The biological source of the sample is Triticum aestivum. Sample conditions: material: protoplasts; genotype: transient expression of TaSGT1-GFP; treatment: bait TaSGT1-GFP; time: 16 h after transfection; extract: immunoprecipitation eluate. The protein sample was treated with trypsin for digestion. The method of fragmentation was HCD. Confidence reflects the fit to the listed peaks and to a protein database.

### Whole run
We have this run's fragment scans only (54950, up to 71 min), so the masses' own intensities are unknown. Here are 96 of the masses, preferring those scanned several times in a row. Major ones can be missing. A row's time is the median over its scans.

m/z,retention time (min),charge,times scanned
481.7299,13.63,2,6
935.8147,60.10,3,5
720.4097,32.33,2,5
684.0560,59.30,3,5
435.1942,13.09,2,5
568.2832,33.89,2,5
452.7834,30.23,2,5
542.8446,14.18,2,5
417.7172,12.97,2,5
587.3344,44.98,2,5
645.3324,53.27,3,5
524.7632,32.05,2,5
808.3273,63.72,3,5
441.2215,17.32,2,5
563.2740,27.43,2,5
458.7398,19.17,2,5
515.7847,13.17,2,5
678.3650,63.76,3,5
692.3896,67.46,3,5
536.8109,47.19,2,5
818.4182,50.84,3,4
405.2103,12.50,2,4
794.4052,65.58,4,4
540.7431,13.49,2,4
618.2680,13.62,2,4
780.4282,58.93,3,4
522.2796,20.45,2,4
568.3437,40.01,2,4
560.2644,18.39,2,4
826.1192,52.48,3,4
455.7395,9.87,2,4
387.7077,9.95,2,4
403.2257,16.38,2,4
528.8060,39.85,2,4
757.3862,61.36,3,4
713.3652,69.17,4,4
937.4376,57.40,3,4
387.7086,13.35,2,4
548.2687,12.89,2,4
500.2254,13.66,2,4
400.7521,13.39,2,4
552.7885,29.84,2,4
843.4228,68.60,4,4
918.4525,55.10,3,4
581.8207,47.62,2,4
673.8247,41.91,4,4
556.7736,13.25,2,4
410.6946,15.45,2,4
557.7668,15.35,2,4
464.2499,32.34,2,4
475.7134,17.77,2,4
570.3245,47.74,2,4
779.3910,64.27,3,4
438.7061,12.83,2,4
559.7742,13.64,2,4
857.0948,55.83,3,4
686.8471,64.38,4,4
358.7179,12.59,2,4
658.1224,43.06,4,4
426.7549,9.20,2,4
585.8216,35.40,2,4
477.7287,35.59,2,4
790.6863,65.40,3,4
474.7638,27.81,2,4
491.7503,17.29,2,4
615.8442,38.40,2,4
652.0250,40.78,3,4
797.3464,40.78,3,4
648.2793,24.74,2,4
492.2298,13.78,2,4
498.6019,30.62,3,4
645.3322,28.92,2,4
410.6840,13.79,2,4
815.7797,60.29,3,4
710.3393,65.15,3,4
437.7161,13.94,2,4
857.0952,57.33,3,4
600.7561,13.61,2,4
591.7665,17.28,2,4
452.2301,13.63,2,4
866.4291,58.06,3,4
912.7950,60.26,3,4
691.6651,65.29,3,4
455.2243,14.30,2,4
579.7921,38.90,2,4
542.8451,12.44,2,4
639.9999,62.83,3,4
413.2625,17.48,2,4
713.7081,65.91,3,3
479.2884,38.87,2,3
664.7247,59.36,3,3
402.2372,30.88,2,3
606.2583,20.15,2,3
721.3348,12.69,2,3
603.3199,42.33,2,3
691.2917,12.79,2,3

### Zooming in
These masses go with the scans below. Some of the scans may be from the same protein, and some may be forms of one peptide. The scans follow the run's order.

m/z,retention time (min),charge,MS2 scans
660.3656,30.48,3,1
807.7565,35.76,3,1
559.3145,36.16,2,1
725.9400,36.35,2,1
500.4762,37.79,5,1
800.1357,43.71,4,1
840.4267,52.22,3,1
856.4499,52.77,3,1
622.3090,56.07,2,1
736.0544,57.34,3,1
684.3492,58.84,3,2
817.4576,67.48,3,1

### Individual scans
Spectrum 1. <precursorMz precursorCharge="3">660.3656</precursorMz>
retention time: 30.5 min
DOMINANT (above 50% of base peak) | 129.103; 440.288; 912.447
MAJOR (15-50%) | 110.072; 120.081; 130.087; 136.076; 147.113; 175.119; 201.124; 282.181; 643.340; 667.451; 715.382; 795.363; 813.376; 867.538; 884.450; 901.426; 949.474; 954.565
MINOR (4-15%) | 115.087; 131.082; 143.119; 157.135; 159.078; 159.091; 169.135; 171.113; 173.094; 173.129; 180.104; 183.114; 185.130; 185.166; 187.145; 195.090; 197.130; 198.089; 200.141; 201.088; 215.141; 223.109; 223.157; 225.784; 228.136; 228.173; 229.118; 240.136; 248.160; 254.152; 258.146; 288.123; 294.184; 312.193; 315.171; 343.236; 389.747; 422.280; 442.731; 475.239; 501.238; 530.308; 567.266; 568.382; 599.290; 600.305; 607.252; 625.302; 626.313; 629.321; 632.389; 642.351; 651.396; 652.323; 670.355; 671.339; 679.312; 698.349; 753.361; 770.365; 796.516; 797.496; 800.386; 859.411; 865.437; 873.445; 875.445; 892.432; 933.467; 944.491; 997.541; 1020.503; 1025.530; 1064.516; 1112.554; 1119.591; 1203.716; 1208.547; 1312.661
Peak assignments: [(129.103, "y1-H2O"), (130.087, "y1-NH3"), (147.113, "y1"), (228.173, "y2-H2O"), (294.184, "PPV internal"), (343.236, "y3"), (389.747, "y7-H2O^2"), (422.280, "y4-H2O"), (440.288, "y4"), (568.382, "y5"), (667.451, "y6"), (795.363, "b7-H2O"), (813.376, "b7"), (867.538, "y8"), (884.450, "a8"), (912.447, "b8"), (954.565, "y9"), (997.541, "a9"), (1025.530, "b9"), (1112.554, "b10")]
Peptide: VDEREPSVISAEVKPPVK
Confidence: very strong, 98%
Source protein: NADH dehydrogenase [ubiquinone] iron-sulfur protein 1, mitochondrial (LOC123087095, A0A3B6HYA0)

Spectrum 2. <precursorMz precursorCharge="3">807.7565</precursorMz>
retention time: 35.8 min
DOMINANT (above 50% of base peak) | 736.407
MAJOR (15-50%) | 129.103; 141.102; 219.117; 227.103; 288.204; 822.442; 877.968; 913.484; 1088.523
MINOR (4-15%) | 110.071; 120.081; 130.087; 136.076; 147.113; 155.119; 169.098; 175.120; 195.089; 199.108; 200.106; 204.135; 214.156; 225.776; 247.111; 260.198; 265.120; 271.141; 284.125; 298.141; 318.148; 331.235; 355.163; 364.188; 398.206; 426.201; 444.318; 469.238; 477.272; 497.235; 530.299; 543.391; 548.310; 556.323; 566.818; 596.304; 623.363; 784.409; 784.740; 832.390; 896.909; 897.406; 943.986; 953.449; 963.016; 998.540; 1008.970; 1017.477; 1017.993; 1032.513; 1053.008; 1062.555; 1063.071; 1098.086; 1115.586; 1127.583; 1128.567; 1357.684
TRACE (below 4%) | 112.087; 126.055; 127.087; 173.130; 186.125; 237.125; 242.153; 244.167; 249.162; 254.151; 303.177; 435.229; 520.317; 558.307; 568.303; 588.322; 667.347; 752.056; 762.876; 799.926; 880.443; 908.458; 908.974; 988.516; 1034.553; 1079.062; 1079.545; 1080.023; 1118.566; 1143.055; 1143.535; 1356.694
Peak assignments: [(112.087, "imm R-NH3"), (175.120, "y1"), (199.108, "a2"), (200.106, "AGA internal"), (227.103, "b2"), (242.153, "AAV internal"), (254.151, "PVG internal"), (271.141, "AGAA internal"), (284.125, "PAD internal"), (298.141, "b3"), (303.177, "y3"), (355.163, "b4"), (398.206, "a5"), (426.201, "b5"), (497.235, "b6"), (556.323, "y6"), (558.307, "y11-NH3^2"), (566.818, "y11^2"), (596.304, "b7"), (623.363, "y12^2"), (667.347, "b8"), (736.407, "y14^2"), (877.968, "y17^2"), (913.484, "y18^2"), (963.016, "y19^2"), (998.540, "y20^2"), (1079.545, "b23-H2O^2"), (1098.086, "y23^2")]
Peptide: PEAGAAVAPADPELPPPREPVGGAR
Confidence: very strong, 99%
Source protein: NADH dehydrogenase [ubiquinone] iron-sulfur protein 1, mitochondrial (LOC123087095, A0A3B6HYA0)

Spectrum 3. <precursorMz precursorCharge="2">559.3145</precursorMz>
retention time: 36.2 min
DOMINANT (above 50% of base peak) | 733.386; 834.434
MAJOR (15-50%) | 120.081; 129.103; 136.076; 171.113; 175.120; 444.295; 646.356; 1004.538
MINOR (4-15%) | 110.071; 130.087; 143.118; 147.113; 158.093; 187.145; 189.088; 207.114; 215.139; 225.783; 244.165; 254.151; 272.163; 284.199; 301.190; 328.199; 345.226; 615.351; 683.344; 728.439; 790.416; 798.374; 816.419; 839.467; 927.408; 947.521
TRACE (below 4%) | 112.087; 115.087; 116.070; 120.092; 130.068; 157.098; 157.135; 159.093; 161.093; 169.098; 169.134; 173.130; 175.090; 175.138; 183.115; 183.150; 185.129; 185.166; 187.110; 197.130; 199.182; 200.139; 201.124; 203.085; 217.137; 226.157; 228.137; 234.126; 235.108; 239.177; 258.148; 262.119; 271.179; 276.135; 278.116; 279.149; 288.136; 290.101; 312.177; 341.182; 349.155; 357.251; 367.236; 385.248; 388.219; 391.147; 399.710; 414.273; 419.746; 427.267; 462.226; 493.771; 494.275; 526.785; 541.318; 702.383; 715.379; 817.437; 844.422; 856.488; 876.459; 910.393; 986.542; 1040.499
Peak assignments: [(112.087, "imm R-NH3"), (129.103, "VG-CO internal"), (143.118, "a2"), (157.098, "VG internal"), (158.093, "y1-NH3"), (161.093, "TS-CO internal"), (171.113, "b2"), (175.120, "y1"), (187.145, "IT-CO internal"), (189.088, "TS internal"), (197.130, "IT-H2O internal"), (215.139, "IT internal"), (254.151, "GIT-H2O internal"), (271.179, "y2-NH3"), (272.163, "GIT internal"), (284.199, "b3"), (290.101, "SSD internal"), (328.199, "y3-NH3"), (345.226, "y3"), (357.251, "a4"), (367.236, "b4-H2O"), (385.248, "b4"), (391.147, "TSSD internal"), (427.267, "y4-NH3"), (444.295, "y4"), (493.771, "y10-H2O^2"), (494.275, "y10-H2O^2 13C"), (646.356, "y6"), (715.379, "y7-H2O"), (733.386, "y7"), (816.419, "y8-H2O"), (834.434, "y8"), (947.521, "y9"), (1004.538, "y10")]
Peptide: LGITSSDVGIR
Confidence: very strong, 99%
Source protein: histidine--tRNA ligase (LOC123055034, A0A3B6DMA7)

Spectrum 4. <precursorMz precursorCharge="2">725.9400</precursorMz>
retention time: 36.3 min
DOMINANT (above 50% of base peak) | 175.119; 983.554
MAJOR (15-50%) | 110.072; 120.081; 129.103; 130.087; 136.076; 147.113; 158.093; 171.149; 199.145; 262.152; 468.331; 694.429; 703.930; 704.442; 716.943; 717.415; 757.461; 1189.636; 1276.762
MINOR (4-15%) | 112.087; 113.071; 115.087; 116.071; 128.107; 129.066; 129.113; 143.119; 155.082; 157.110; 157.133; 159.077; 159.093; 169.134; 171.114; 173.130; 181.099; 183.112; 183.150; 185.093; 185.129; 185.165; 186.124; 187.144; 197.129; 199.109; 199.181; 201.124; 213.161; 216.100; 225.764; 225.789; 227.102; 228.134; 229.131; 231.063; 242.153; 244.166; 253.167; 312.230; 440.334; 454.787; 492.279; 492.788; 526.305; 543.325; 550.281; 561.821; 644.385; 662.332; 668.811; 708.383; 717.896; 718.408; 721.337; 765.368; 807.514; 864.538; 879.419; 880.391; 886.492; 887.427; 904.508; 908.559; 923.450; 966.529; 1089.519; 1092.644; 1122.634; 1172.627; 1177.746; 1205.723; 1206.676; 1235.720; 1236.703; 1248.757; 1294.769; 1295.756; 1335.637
Peak assignments: [(112.087, "imm R-NH3"), (129.113, "imm R"), (157.110, "y1-H2O"), (157.133, "LA-CO internal"), (158.093, "y1-NH3"), (171.114, "TP-CO internal"), (171.149, "a2"), (173.130, "SL-CO internal"), (175.119, "y1"), (181.099, "TP-H2O internal"), (183.112, "SL-H2O internal"), (185.093, "PS internal"), (185.129, "LA internal"), (185.165, "VL-CO internal"), (199.109, "TP internal"), (199.145, "b2"), (201.124, "SL internal"), (213.161, "VL internal"), (227.102, "PE internal"), (229.131, "y2-NH3"), (312.230, "b3"), (440.334, "a4"), (454.787, "b8^2"), (468.331, "b4"), (492.279, "y9^2"), (526.305, "y5-NH3"), (543.325, "y5"), (561.821, "y10-NH3^2"), (644.385, "y6"), (694.429, "b6"), (716.943, "prec-H2O^2"), (717.415, "prec-NH3^2"), (757.461, "y7"), (807.514, "b7"), (886.492, "y8"), (908.559, "b8"), (966.529, "y9-NH3"), (983.554, "y9"), (1092.644, "b10"), (1122.634, "y10-NH3"), (1205.723, "b11"), (1235.720, "y11-NH3"), (1276.762, "b12")]
Peptide: VVLRPEITPSLAR
Confidence: very strong, 99%
Source protein: histidine--tRNA ligase (LOC123055034, A0A3B6DMA7)

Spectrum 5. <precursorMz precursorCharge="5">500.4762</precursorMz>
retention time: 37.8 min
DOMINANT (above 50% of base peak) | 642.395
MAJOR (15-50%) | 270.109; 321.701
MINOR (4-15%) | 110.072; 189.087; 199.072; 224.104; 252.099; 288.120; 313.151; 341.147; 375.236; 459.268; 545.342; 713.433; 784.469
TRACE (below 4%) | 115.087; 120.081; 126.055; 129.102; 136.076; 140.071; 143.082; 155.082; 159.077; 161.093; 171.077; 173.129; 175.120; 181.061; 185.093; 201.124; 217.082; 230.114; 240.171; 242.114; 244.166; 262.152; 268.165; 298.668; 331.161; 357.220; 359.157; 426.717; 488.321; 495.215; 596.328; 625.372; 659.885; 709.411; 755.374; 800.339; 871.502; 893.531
Peak assignments: [(110.072, "imm H"), (175.120, "y1"), (230.114, "b2"), (298.668, "y5^2"), (313.151, "b3-H2O"), (331.161, "b3"), (459.268, "y4"), (596.328, "y5"), (659.885, "y12^2"), (709.411, "y6"), (893.531, "y8")]
Peptide: QTTSNVGHLNKPSIQALIHGLNR
Confidence: strong, 90%
Source protein: 26s proteasome non-ATPase regulatory subunit (LOC100859961, G0Z6F1)

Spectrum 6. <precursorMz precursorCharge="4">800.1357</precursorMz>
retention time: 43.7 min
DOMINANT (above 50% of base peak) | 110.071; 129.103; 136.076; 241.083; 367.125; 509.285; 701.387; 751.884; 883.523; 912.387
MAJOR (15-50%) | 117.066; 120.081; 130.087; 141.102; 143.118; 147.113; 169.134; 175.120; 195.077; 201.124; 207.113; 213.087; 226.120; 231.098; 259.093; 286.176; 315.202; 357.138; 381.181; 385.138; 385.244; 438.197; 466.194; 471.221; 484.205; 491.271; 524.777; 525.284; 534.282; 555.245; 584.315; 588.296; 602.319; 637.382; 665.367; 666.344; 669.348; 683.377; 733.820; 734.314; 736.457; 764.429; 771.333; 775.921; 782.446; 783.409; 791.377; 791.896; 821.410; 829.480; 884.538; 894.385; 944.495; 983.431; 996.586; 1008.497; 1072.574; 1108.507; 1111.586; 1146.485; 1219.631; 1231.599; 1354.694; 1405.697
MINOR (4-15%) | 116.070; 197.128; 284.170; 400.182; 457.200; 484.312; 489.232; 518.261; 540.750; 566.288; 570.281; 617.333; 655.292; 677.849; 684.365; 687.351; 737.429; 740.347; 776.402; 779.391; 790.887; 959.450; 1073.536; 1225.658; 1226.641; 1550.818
Peak assignments: [(110.071, "imm H"), (120.081, "imm F"), (129.103, "y1-H2O"), (130.087, "y1-NH3"), (136.076, "imm Y"), (147.113, "y1"), (231.098, "a2"), (241.083, "b2-H2O"), (259.093, "b2"), (284.170, "y2"), (385.138, "b4-H2O"), (484.205, "b5-H2O"), (491.271, "y4-H2O"), (509.285, "y4"), (555.245, "PVEND internal"), (637.382, "y5"), (669.348, "y11-NH3^2"), (677.849, "y11^2"), (736.457, "y6"), (775.921, "y13^2"), (821.410, "y22^3"), (883.523, "y7"), (996.586, "y8"), (1225.658, "y10"), (1231.599, "y22^2"), (1354.694, "y11"), (1550.818, "y13")]
Peptide: EEGSVYAPSFDHGVGDPVENDIFVKPQHK
Confidence: strong, 90%
Source protein: Phosphoribulokinase/uridine kinase domain-containing protein (LOC123102312, A0A3B6KAK1)

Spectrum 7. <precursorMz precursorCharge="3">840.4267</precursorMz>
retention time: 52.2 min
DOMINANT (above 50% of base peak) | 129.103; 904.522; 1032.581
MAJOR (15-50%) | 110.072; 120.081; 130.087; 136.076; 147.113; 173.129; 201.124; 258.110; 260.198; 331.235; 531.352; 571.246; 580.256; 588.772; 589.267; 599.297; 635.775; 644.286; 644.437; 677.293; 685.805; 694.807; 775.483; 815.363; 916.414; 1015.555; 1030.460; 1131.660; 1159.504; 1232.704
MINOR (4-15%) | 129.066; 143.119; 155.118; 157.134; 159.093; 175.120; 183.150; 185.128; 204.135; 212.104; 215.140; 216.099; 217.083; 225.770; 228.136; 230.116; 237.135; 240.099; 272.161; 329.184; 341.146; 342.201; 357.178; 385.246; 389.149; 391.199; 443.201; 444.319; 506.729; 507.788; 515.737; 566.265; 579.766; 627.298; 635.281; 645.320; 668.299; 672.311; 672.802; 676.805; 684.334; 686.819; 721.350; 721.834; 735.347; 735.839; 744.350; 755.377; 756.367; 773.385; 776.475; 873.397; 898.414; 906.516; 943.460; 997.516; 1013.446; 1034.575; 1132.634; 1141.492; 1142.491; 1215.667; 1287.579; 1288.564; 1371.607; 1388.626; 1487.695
Peak assignments: [(110.072, "imm H"), (120.081, "imm F"), (129.103, "y1-H2O"), (130.087, "y1-NH3"), (147.113, "y1"), (157.134, "LA-CO internal"), (173.129, "TV-CO internal"), (185.128, "LA internal"), (201.124, "TV internal"), (212.104, "QT-H2O internal"), (216.099, "TN internal"), (217.083, "SE internal"), (228.136, "VQ internal"), (230.116, "QT internal"), (240.099, "EQ-H2O internal"), (258.110, "EQ internal"), (260.198, "y2"), (272.161, "SLA internal"), (329.184, "QTV internal"), (331.235, "y3"), (357.178, "VQE internal"), (385.246, "LSLA internal"), (389.149, "QEM internal"), (391.199, "b3"), (444.319, "y4"), (506.729, "b9-H2O^2"), (507.788, "y9-H2O^2"), (515.737, "b9^2"), (531.352, "y5"), (571.246, "b10-H2O^2"), (580.256, "b10^2"), (599.297, "b5"), (635.281, "b11-H2O^2"), (635.775, "b11-NH3^2"), (644.286, "b11^2"), (644.437, "y6"), (685.805, "b12-H2O^2"), (694.807, "b12^2"), (735.347, "b13-H2O^2"), (735.839, "b13-NH3^2"), (744.350, "b13^2"), (775.483, "y7"), (815.363, "b7"), (898.414, "b8-H2O"), (904.522, "y8"), (916.414, "b8"), (1013.446, "b9-NH3"), (1015.555, "y9-NH3"), (1030.460, "b9"), (1032.581, "y9"), (1131.660, "y10"), (1141.492, "b10-H2O"), (1142.491, "b10-NH3"), (1159.504, "b10"), (1215.667, "y11-NH3"), (1232.704, "y11"), (1287.579, "b11"), (1371.607, "b12-NH3"), (1388.626, "b12"), (1487.695, "b13")]
Peptide: KFDAHSETNEQTVQEMLSLAIK
Confidence: strong, 90%
Source protein: 26s proteasome non-ATPase regulatory subunit (LOC100859961, G0Z6F1)

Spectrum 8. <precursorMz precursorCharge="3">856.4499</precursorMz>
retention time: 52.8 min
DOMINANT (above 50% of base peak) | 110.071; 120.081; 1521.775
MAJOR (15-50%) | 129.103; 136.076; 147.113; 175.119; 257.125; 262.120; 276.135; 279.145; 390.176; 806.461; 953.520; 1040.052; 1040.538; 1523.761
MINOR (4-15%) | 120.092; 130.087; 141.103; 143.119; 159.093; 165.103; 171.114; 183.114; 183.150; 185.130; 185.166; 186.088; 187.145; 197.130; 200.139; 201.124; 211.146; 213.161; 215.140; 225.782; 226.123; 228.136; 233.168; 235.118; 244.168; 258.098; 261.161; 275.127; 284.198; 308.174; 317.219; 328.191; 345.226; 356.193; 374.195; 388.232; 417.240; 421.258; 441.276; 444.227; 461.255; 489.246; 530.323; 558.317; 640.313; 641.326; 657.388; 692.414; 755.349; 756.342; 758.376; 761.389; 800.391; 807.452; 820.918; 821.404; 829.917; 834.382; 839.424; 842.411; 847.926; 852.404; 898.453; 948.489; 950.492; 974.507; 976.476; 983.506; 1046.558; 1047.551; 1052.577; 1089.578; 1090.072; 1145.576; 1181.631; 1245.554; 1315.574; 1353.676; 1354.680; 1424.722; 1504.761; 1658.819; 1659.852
Peak assignments: [(110.071, "imm H"), (120.081, "imm F"), (143.119, "AV-CO internal"), (171.114, "AV internal"), (175.119, "y1"), (185.130, "LA internal"), (185.166, "VL-CO internal"), (200.139, "QV-CO internal"), (213.161, "VL internal"), (228.136, "QV internal"), (233.168, "FI-CO internal"), (235.118, "HP internal"), (261.161, "FI internal"), (262.120, "b3"), (275.127, "HH internal"), (276.135, "FQ internal"), (284.198, "VLA internal"), (308.174, "AVH internal"), (328.191, "y3-NH3"), (345.226, "y3"), (374.195, "VHH internal"), (390.176, "b4"), (421.258, "LAVH internal"), (441.276, "y4-NH3"), (461.255, "a5"), (489.246, "b5"), (640.313, "y11-NH3^2"), (692.414, "y6"), (758.376, "b15^2"), (761.389, "y14^2"), (806.461, "y7"), (820.918, "y15-H2O^2"), (821.404, "y15-NH3^2"), (829.917, "y15^2"), (898.453, "y16^2"), (953.520, "y8"), (974.507, "y18-H2O^2"), (983.506, "y18^2"), (1040.052, "y19^2"), (1046.558, "b10"), (1052.577, "y9"), (1089.578, "y20^2"), (1090.072, "y20^2 13C"), (1181.631, "y10"), (1353.676, "y12"), (1354.680, "y12 13C"), (1424.722, "y13"), (1504.761, "y14-NH3"), (1521.775, "y14"), (1658.819, "y15")]
Peptide: GGFQVLAVHHPAGDEVFNSFIVAR
Confidence: strong, 90%
Source protein: Nicotianamine synthase (CFC21_020960, A0A9R1J6B5)

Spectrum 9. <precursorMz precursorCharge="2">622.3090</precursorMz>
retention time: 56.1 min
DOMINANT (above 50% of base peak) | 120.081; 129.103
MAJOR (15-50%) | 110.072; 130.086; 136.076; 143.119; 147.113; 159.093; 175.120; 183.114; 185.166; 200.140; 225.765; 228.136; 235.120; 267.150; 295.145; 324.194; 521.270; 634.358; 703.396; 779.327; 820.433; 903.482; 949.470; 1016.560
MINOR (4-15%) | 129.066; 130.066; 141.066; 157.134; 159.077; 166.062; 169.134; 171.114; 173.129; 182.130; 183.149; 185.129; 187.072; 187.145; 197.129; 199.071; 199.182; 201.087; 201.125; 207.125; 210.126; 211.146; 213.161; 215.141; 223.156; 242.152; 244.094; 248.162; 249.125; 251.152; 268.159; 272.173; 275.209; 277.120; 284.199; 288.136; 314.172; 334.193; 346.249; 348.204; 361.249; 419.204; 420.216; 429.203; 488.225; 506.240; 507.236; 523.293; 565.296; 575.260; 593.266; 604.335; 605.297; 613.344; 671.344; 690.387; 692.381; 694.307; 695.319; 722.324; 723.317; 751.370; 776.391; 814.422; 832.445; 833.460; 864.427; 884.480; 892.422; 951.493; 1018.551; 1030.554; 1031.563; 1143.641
Peak assignments: [(120.081, "imm F"), (159.093, "imm W"), (175.120, "y1"), (267.150, "a2"), (295.145, "b2"), (420.216, "y4"), (521.270, "y5"), (634.358, "y6"), (820.433, "y7"), (949.470, "y8")]
Peptide: FFEWLTSASR
Confidence: strong, 95%
Source protein: Protein ORGANELLE TRANSCRIPT PROCESSING 51 (CFC21_093260, A0A9R1LKG0)

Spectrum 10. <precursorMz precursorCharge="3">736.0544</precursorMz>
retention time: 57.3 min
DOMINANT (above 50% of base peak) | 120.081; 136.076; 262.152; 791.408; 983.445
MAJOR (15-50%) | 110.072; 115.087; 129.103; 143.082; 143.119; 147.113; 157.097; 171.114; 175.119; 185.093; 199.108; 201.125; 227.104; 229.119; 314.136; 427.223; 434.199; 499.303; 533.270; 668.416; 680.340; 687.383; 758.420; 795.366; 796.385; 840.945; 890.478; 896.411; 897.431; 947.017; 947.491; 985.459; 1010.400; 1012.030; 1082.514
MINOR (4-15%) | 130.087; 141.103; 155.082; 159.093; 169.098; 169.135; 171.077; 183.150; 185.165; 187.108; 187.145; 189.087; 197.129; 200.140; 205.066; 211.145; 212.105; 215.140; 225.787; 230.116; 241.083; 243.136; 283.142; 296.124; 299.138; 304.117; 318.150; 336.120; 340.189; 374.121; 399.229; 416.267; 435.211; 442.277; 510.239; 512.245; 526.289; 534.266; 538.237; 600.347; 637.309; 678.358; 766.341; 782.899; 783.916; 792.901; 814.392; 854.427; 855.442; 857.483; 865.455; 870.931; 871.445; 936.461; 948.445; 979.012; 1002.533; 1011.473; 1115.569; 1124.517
Peak assignments: [(157.097, "a2"), (159.093, "imm W"), (175.119, "y1"), (185.093, "b2"), (296.124, "b3-H2O"), (314.136, "b3"), (340.189, "PEL internal"), (427.223, "b4"), (526.289, "b5"), (678.358, "y10^2"), (782.899, "y12-NH3^2"), (791.408, "y12^2"), (840.945, "y13^2"), (854.427, "y6-NH3"), (890.478, "y14^2"), (947.017, "y15^2"), (1002.533, "y16-H2O^2")]
Peptide: SPELVVPELEELPEQWRR
Confidence: strong, 90%
Source protein: Protein ORGANELLE TRANSCRIPT PROCESSING 51 (CFC21_093260, A0A9R1LKG0)
Probable co-eluting peptide: GIM[+15.9949]GYVEEDLVSTDFVGDSR [z=3] - b2 171.114, y2 262.152, b3 318.150, y4 434.199, y5 533.270, b5 538.237, y6 680.340, b7 766.341, y7 795.366, y8 896.411, y9 983.445, y10 1082.514

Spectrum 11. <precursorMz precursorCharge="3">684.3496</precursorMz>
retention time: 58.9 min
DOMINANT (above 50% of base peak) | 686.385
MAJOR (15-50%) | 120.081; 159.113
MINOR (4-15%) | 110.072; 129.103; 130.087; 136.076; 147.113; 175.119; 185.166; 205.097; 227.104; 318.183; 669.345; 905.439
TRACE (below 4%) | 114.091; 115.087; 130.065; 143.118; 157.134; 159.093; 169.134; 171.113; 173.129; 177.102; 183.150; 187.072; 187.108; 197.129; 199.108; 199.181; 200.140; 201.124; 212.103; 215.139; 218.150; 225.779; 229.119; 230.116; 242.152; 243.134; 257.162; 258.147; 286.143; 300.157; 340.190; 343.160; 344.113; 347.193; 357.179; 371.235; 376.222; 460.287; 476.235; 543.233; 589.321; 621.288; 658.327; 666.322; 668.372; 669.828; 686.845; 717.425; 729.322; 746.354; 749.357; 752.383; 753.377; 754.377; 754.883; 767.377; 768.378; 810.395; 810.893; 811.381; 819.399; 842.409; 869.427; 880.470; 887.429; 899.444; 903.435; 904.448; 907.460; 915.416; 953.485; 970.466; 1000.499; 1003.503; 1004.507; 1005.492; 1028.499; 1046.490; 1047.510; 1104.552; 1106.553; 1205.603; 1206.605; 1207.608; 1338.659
Peak assignments: no ion series assigned
Peptide: no peptide assigned

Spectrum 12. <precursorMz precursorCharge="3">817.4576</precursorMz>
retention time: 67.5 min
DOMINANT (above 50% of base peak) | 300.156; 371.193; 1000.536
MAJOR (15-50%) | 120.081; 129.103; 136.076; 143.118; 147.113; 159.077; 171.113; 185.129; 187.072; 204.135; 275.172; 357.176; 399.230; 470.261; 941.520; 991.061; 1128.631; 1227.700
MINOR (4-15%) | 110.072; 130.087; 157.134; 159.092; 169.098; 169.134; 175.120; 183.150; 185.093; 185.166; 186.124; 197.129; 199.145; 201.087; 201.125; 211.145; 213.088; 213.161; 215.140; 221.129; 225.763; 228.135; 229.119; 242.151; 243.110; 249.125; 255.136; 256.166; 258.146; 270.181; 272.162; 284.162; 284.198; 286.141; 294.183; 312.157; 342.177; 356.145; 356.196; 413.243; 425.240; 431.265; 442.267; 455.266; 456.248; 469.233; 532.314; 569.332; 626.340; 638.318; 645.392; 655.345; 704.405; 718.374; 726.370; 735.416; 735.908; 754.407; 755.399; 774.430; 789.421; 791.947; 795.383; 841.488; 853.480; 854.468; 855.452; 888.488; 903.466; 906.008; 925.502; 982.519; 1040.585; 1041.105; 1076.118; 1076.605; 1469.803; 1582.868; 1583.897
Peak assignments: [(129.103, "y1-H2O"), (130.087, "y1-NH3"), (143.118, "AV-CO internal"), (147.113, "y1"), (157.134, "AI-CO internal"), (159.077, "a2"), (171.113, "AV internal"), (185.129, "AI internal"), (185.166, "VL-CO internal"), (186.124, "y2-H2O"), (187.072, "b2"), (197.129, "IT-H2O internal"), (199.145, "VV internal"), (201.087, "AE internal"), (201.125, "EV-CO internal"), (204.135, "y2"), (213.161, "VL internal"), (215.140, "IT internal"), (228.135, "LN internal"), (229.119, "EV internal"), (243.110, "NQ internal"), (256.166, "AIA internal"), (258.146, "y3-NH3"), (270.181, "AVV internal"), (272.162, "a3"), (275.172, "y3"), (284.198, "IAV internal"), (300.156, "b3"), (342.177, "NQV internal"), (356.145, "PEE internal"), (356.196, "LNQ internal"), (371.193, "b4"), (413.243, "AEVL internal"), (431.265, "y5"), (442.267, "a5"), (455.266, "VLNQ internal"), (456.248, "EVLN internal"), (469.233, "PEEI internal"), (470.261, "b5"), (532.314, "y6"), (569.332, "b6"), (645.392, "y7"), (735.416, "y14^2"), (774.430, "y8"), (791.947, "y15^2"), (841.488, "y16^2"), (903.466, "y9"), (906.008, "y17^2"), (941.520, "y18^2"), (982.519, "y10-H2O"), (991.061, "y19^2"), (1000.536, "y10"), (1040.585, "y20^2"), (1076.118, "y21^2"), (1128.631, "y11"), (1227.700, "y12"), (1469.803, "y14"), (1582.868, "y15")]
Peptide: DAIAVVAEVLNQVKPEEITGVAGK
Confidence: very strong, 99%
Source protein: NADH dehydrogenase [ubiquinone] iron-sulfur protein 1, mitochondrial (LOC123087095, A0A3B6HYA0)

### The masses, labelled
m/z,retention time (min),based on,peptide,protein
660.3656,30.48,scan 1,VDEREPSVISAEVKPPVK,"NADH dehydrogenase [ubiquinone] iron-sulfur protein 1, mitochondrial (A0A3B6HYA0)"
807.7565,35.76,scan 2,PEAGAAVAPADPELPPPREPVGGAR,"NADH dehydrogenase [ubiquinone] iron-sulfur protein 1, mitochondrial (A0A3B6HYA0)"
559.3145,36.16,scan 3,LGITSSDVGIR,histidine--tRNA ligase (A0A3B6DMA7)
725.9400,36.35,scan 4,VVLRPEITPSLAR,histidine--tRNA ligase (A0A3B6DMA7)
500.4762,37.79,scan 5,QTTSNVGHLNKPSIQALIHGLNR,26s proteasome non-ATPase regulatory subunit (G0Z6F1)
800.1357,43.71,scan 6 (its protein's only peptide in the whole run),EEGSVYAPSFDHGVGDPVENDIFVKPQHK,Phosphoribulokinase/uridine kinase domain-containing protein (A0A3B6KAK1) (rests on one peptide)
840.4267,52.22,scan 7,KFDAHSETNEQTVQEMLSLAIK,26s proteasome non-ATPase regulatory subunit (G0Z6F1)
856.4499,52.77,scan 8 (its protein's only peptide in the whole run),GGFQVLAVHHPAGDEVFNSFIVAR,Nicotianamine synthase (A0A9R1J6B5) (rests on one peptide)
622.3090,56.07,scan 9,FFEWLTSASR,Protein ORGANELLE TRANSCRIPT PROCESSING 51 (A0A9R1LKG0)
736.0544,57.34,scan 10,SPELVVPELEELPEQWRR,Protein ORGANELLE TRANSCRIPT PROCESSING 51 (A0A9R1LKG0)
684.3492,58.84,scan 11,unknown,-
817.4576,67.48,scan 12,DAIAVVAEVLNQVKPEEITGVAGK,"NADH dehydrogenase [ubiquinone] iron-sulfur protein 1, mitochondrial (A0A3B6HYA0)"

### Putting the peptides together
- Scans 1, 2 and 12: 3 peptides of NADH dehydrogenase [ubiquinone] iron-sulfur protein 1, mitochondrial (LOC123087095, A0A3B6HYA0). These scans cover residues 38-62, 362-385 and 689-706 of its 743 residues.
- Scans 3 and 4: 2 peptides of histidine--tRNA ligase (LOC123055034, A0A3B6DMA7). These scans cover residues 165-177 and 242-252 of its 511 residues.
- Scans 5 and 7: 2 peptides of 26s proteasome non-ATPase regulatory subunit (LOC100859961, G0Z6F1). These scans cover residues 174-196 and 231-252 of its 307 residues.
- Scans 9 and 10: 2 peptides of Protein ORGANELLE TRANSCRIPT PROCESSING 51 (CFC21_093260, A0A9R1LKG0). These scans cover residues 95-112 and 619-628 of its 785 residues.